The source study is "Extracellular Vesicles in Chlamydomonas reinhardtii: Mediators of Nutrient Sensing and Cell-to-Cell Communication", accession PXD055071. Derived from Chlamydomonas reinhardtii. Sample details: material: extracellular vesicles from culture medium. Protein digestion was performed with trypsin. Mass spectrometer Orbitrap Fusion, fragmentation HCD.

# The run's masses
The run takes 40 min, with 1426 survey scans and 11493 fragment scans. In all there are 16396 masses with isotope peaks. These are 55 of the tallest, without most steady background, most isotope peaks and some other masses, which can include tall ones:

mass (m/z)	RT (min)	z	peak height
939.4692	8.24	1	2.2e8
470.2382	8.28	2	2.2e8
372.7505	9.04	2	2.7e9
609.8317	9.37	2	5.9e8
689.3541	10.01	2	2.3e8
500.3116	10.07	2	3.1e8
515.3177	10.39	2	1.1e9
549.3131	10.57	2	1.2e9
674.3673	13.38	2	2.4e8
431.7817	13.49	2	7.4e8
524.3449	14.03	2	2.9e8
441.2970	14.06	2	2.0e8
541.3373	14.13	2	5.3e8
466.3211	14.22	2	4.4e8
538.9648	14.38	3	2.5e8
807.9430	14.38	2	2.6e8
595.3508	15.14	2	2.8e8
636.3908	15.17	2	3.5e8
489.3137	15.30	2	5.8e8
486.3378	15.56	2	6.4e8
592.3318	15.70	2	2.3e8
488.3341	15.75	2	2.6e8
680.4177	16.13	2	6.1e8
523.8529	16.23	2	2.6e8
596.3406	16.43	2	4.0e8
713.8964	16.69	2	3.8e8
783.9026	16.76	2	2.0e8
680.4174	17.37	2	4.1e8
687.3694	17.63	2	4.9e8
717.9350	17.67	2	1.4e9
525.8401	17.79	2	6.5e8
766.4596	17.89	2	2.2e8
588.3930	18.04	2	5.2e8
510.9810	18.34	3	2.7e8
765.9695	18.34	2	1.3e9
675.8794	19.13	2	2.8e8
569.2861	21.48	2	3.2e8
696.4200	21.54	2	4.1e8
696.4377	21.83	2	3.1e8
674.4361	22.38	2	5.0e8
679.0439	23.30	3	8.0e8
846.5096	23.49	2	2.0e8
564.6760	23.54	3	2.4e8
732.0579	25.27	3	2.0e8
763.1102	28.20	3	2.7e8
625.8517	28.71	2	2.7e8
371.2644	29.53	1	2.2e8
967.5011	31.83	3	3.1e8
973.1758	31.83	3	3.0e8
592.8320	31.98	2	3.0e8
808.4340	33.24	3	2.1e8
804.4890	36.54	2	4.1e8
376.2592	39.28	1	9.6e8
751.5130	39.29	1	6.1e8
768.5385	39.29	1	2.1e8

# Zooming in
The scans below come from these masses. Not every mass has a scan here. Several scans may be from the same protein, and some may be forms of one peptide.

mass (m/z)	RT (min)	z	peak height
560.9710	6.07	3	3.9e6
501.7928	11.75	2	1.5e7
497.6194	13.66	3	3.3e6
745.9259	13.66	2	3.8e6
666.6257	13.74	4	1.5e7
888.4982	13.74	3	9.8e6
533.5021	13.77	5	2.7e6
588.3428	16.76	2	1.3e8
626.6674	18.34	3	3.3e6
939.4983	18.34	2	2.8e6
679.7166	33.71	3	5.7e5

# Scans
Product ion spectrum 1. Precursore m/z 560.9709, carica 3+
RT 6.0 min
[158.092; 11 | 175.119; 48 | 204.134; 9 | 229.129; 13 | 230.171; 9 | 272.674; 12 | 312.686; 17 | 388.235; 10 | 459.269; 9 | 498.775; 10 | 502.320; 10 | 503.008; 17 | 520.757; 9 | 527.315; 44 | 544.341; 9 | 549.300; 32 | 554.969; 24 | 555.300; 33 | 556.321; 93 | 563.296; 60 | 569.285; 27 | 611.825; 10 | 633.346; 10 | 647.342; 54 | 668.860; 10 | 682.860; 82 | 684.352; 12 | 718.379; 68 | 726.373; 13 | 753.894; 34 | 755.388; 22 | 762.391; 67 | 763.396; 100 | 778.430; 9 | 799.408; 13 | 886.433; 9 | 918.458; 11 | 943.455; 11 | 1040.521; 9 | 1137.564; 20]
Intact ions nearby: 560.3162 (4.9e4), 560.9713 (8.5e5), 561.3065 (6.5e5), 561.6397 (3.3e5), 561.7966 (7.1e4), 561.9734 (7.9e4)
Possible sequences:
1. (tmt)-SARPPGSNEPAAAAR: 99%
Assignments:
175.119  y1
459.269  y5
556.321  y6
799.408  y8
886.433  y9
943.455  y10
1040.521  y11
520.757  y11++
1137.564  y12
569.285  y12++
388.235  b2
544.341  b3
272.674  b3++
498.775  b8++
563.296  b9++
611.825  b10++
647.342  b11++
682.860  b12++
718.379  b13++
753.894  b14++
158.092  y1-NH3
229.129  y2-NH3
527.315  b3-NH3
312.686  b4-NH3++
554.969  p-H2O+++
555.300  p-NH3+++
230.171  cleaved tag

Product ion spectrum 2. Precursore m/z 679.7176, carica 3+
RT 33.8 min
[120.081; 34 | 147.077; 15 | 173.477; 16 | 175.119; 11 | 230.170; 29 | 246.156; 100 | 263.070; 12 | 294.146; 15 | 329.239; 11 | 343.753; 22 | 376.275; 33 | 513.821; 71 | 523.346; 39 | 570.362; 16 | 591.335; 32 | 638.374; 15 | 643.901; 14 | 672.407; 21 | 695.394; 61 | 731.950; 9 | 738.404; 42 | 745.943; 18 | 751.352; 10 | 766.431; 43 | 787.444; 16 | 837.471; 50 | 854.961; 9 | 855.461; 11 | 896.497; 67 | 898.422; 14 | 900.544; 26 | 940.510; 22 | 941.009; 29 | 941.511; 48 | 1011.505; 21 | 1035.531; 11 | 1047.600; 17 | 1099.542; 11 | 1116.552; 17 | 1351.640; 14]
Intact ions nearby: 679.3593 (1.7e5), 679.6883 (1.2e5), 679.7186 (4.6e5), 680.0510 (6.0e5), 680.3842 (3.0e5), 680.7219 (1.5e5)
Possible sequences:
1. (tmt)-VK(tmt)PQDIFGFWDAR: 99%
Assignments:
175.119  y1
246.156  y2
751.352  y6
898.422  y7
1011.505  y8
1351.640  y11
854.961  y12++
329.239  b1
343.753  b2++
513.821  b5++
570.362  b6++
643.901  b7++
672.407  b8++
745.943  b9++
896.497  b11++
120.081  immonium F
230.170  cleaved tag
855.461  y12++ iso1

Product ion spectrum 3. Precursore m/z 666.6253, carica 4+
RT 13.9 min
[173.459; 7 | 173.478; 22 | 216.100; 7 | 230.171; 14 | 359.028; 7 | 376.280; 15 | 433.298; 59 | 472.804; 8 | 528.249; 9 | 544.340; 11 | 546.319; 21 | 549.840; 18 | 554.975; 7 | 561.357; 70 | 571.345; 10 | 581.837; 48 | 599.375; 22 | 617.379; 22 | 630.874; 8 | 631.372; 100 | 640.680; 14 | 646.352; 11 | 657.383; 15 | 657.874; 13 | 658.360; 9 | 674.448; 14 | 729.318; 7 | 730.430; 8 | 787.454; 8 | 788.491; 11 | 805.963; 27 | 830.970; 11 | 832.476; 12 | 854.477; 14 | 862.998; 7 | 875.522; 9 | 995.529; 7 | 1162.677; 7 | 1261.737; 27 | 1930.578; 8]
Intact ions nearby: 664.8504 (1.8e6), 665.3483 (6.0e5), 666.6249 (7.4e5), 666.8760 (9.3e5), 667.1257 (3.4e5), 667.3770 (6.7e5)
Possible sequences:
1. (tmt)-K(tmt)SGVNM(ox)AVPTGGSQSNIQGK(tmt): 99%
Assignments:
376.280  y1
433.298  y2
561.357  y3
788.491  y5
875.522  y6
674.448  b2
472.804  b5++
546.319  b6++
1162.677  b7
581.837  b7++
1261.737  b8
631.372  b8++
730.430  b10++
787.454  b12++
830.970  b13++
995.529  b16++
544.340  y3-NH3
216.100  internal-SQ
230.171  cleaved tag

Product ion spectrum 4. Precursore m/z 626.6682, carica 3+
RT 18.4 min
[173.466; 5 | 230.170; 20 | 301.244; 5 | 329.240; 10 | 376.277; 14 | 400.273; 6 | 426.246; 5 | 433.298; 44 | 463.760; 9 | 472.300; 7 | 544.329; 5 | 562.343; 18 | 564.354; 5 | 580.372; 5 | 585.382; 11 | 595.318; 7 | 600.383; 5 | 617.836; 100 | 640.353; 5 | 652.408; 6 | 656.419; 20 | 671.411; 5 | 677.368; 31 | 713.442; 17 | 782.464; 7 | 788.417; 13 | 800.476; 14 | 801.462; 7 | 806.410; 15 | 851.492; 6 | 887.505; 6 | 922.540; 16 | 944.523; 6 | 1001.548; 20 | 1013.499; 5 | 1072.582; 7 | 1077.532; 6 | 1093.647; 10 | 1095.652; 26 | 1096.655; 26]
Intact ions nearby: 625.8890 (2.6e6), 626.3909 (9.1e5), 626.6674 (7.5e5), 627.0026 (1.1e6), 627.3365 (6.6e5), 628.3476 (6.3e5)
Possible sequences:
1. (tmt)-LELAGSSGGAEDEGK(tmt): 99%
Assignments:
376.277  y1
433.298  y2
562.343  y3
677.368  y4
806.410  y5
472.300  b2
585.382  b3
656.419  b4
713.442  b5
800.476  b6
887.505  b7
944.523  b8
1001.548  b9
1072.582  b10
544.329  y3-H2O
782.464  b6-H2O
230.170  cleaved tag

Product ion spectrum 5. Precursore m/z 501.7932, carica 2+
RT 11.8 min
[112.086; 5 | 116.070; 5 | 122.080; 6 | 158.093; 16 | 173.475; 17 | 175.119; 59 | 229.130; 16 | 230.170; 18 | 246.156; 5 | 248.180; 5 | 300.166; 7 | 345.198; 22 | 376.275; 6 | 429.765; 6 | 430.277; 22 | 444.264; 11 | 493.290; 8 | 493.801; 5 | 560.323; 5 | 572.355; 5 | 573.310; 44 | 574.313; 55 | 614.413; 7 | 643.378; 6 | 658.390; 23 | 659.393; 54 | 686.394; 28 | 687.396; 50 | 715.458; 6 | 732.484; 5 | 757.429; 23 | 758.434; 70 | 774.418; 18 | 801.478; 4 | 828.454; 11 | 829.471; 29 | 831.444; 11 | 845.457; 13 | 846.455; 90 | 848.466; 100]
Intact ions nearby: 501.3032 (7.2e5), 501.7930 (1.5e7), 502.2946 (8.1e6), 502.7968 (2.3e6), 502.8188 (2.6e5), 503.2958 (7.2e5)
Possible sequences:
1. (tmt)-DVEIAAR: 90%
Assignments:
175.119  y1
246.156  y2
430.277  y4
658.390  y6
345.198  b1
444.264  b2
573.310  b3
686.394  b4
757.429  b5
158.093  y1-NH3
229.130  y2-NH3
300.166  y3-NH3
112.086  immonium R-NH3
230.170  cleaved tag

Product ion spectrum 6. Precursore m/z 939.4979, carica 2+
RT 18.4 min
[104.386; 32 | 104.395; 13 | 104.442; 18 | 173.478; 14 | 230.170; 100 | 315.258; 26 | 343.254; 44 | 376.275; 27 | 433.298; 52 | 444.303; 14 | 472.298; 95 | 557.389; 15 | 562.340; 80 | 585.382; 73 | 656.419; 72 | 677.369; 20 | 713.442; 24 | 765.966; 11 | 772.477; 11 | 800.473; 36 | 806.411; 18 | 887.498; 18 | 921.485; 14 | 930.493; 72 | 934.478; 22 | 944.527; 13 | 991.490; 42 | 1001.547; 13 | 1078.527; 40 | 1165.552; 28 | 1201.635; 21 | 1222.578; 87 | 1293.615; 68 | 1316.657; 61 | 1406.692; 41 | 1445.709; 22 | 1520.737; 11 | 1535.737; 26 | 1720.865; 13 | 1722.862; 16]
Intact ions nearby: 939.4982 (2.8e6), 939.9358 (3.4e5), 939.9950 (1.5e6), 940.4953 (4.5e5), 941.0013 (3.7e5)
Same neutral mass as scan 4, at another charge and at about the same time. The peaks in common include that scan's b7, b8, b9, y1, y2, y3, y4 and y5.
Possible sequences:
1. (tmt)-LELAGSSGGAEDEGK(tmt): 99%
Assignments:
376.275  y1
433.298  y2
562.340  y3
677.369  y4
806.411  y5
934.478  y7
991.490  y8
1078.527  y9
1165.552  y10
1222.578  y11
1293.615  y12
1406.692  y13
1535.737  y14
343.254  b1
472.298  b2
585.382  b3
656.419  b4
713.442  b5
800.473  b6
887.498  b7
944.527  b8
1001.547  b9
1201.635  b11
1316.657  b12
1445.709  b13
315.258  a1
444.303  a2
557.389  a3
772.477  a6
930.493  p-H2O++
230.170  cleaved tag

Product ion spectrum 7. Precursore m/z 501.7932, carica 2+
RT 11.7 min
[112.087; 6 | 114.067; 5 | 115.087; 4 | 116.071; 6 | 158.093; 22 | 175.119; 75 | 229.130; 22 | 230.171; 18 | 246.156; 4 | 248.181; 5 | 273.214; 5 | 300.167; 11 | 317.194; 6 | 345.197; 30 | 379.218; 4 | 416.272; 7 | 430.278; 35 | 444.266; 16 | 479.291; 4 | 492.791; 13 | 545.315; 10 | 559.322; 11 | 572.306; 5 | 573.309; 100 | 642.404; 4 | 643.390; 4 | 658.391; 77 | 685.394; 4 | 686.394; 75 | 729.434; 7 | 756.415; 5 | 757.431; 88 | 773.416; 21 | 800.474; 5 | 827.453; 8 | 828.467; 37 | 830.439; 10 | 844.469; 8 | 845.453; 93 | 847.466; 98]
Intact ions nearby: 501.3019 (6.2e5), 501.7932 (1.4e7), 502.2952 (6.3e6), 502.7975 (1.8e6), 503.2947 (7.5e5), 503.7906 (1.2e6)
The same precursor as scan 5 and at about the same time. The peaks in common include scan 5's b2, b3, b4, b5, y1, y2, y4 and y6.
Possible sequences:
1. (tmt)-DVEIAAR: 95%
Assignments:
175.119  y1
246.156  y2
317.194  y3
430.278  y4
559.322  y5
658.391  y6
345.197  b1
444.266  b2
573.309  b3
686.394  b4
757.431  b5
828.467  b6
158.093  y1-NH3
229.130  y2-NH3
300.167  y3-NH3
416.272  a2
545.315  a3
729.434  a5
800.474  a6
492.791  p-H2O++
112.087  immonium R-NH3
230.171  cleaved tag

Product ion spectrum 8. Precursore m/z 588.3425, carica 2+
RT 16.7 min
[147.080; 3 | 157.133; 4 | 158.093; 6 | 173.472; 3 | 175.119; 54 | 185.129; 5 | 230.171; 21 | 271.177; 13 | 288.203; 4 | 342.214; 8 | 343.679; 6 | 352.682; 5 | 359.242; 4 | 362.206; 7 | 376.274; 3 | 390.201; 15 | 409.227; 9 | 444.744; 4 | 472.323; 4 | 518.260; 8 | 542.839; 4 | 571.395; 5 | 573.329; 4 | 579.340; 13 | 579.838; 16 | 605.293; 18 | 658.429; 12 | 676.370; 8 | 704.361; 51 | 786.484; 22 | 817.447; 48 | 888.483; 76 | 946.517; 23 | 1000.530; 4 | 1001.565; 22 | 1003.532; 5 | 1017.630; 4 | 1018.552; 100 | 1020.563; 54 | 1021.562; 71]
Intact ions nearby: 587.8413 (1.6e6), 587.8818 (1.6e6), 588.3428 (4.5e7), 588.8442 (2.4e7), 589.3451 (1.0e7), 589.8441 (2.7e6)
Possible sequences:
1. (tmt)-C(cam)QSVLAIR: 99%
Assignments:
175.119  y1
288.203  y2
359.242  y3
472.323  y4
571.395  y5
658.429  y6
786.484  y7
390.201  b1
518.260  b2
605.293  b3
704.361  b4
817.447  b5
888.483  b6
1001.565  b7
158.093  y1-NH3
271.177  y2-NH3
342.214  y3-NH3
362.206  a1
676.370  a4
579.340  p-H2O++
157.133  internal-LA-CO
185.129  internal-LA
230.171  cleaved tag
579.838  p-H2O++ iso1

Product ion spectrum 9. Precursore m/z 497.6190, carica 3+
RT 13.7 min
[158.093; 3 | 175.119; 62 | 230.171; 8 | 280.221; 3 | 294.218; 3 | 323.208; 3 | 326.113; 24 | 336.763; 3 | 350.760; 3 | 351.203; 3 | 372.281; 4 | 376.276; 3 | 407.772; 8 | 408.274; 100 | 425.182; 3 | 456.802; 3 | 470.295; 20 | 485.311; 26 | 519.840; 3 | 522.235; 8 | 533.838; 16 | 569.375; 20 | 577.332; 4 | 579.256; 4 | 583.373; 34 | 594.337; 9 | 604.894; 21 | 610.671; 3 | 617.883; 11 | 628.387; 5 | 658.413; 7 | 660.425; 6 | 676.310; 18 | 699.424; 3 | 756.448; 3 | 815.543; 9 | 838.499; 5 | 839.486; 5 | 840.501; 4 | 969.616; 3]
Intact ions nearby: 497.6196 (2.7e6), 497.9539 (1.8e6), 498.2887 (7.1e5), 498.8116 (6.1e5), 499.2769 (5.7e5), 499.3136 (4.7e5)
Possible sequences:
1. (tmt)-K(tmt)LDPGPVC(triox)R: 90%
Assignments:
175.119  y1
326.113  y2
425.182  y3
522.235  y4
579.256  y5
676.310  y6
294.218  b1++
350.760  b2++
815.543  b3
408.274  b3++
456.802  b4++
969.616  b5
485.311  b5++
533.838  b6++
583.373  b7++
158.093  y1-NH3
351.203  internal-PGPV
230.171  cleaved tag

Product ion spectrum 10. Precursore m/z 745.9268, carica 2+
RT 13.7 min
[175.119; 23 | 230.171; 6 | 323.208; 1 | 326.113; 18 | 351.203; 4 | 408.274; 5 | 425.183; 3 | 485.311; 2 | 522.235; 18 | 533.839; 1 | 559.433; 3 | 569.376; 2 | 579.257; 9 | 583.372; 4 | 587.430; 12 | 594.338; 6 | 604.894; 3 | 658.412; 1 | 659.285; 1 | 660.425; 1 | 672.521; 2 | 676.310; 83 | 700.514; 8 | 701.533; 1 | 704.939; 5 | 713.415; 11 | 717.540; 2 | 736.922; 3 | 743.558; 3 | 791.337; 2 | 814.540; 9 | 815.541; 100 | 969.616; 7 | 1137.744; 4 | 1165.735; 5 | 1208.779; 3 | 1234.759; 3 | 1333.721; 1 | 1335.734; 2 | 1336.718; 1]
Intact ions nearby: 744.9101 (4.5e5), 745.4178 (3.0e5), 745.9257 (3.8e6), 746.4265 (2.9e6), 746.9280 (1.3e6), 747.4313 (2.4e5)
Same neutral mass as scan 9, at another charge and at about the same time. The peaks in common include scan 9's b6++, b7++, y1, y2, y3, y4, y5 and y6.
Possible sequences:
1. (tmt)-K(tmt)LDPGPVC(triox)R: 90%
Assignments:
175.119  y1
326.113  y2
425.183  y3
522.235  y4
579.257  y5
676.310  y6
791.337  y7
587.430  b1
700.514  b2
815.541  b3
969.616  b5
485.311  b5++
533.839  b6++
1165.735  b7
583.372  b7++
659.285  y6-NH3
559.433  a1
672.521  a2
1137.744  a7
736.922  p-H2O++
351.203  internal-PGPV
230.171  cleaved tag

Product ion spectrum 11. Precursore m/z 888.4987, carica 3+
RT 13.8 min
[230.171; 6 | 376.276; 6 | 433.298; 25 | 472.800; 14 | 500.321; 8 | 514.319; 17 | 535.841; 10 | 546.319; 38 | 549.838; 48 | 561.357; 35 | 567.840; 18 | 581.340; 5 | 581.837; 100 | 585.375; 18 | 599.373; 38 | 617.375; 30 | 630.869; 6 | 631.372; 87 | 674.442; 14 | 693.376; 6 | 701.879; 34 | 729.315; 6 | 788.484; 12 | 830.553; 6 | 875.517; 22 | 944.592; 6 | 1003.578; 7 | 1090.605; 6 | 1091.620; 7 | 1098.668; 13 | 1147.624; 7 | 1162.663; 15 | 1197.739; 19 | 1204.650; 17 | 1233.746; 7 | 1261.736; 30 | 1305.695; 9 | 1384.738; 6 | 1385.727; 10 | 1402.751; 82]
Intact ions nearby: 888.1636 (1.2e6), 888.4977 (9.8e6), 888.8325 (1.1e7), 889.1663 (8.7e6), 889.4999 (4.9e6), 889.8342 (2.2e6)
Same neutral mass as scan 3, in a different charge state and at about the same time. Shared peaks include that scan's b7++, b8, b8++, y1, y2, y3, y5 and y6.
Possible sequences:
1. (tmt)-K(tmt)SGVNM(ox)AVPTGGSQSNIQGK(tmt): 99%
Assignments:
376.276  y1
433.298  y2
561.357  y3
674.442  y4
788.484  y5
875.517  y6
1003.578  y7
1090.605  y8
1147.624  y9
1204.650  y10
1305.695  y11
1402.751  y12
701.879  y12++
830.553  b4
944.592  b5
472.800  b5++
1091.620  b6
546.319  b6++
1162.663  b7
581.837  b7++
1261.736  b8
631.372  b8++
1384.738  y12-H2O
1385.727  y12-NH3
1098.668  b7-CH4SO
1197.739  b8-CH4SO
1233.746  a8
230.171  cleaved tag

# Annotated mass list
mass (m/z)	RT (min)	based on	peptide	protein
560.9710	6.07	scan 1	(tmt)-SARPPGSNEPAAAAR	PAS domain-containing protein (A0A2K3DGM5)
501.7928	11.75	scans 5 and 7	(tmt)-DVEIAAR	PAS domain-containing protein (A0A2K3DGM5)
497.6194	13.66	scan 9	(tmt)-K(tmt)LDPGPVC(triox)R	PAS domain-containing protein (A0A2K3DGM5)
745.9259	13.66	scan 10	(tmt)-K(tmt)LDPGPVC(triox)R	PAS domain-containing protein (A0A2K3DGM5)
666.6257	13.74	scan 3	(tmt)-K(tmt)SGVNM(ox)AVPTGGSQSNIQGK(tmt)	Uncharacterized protein (A0A2K3E0A7)
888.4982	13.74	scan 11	(tmt)-K(tmt)SGVNM(ox)AVPTGGSQSNIQGK(tmt)	Uncharacterized protein (A0A2K3E0A7)
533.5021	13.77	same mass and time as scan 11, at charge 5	(tmt)-K(tmt)SGVNM(ox)AVPTGGSQSNIQGK(tmt)	Uncharacterized protein (A0A2K3E0A7)
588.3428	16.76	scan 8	(tmt)-C(cam)QSVLAIR	Uncharacterized protein (A0A2K3E0A7)
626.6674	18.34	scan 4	(tmt)-LELAGSSGGAEDEGK(tmt)	PAS domain-containing protein (A0A2K3DGM5)
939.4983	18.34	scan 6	(tmt)-LELAGSSGGAEDEGK(tmt)	PAS domain-containing protein (A0A2K3DGM5)
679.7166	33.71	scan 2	(tmt)-VK(tmt)PQDIFGFWDAR	PAS domain-containing protein (A0A2K3DGM5)

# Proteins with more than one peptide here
- Scans 1, 2, 4, 5, 6, 7, 9 and 10: 5 peptides of PAS domain-containing protein (CHLRE_08g362100v5, A0A2K3DGM5). These scans cover residues 365-384, 447-455 and 1889-1918 of its 2848 residues.
- Scans 3, 8 and 11: 2 peptides of Uncharacterized protein (CHLRE_02g077850v5, A0A2K3E0A7). These scans cover residues 699-706 and 711-730 of its 783 residues.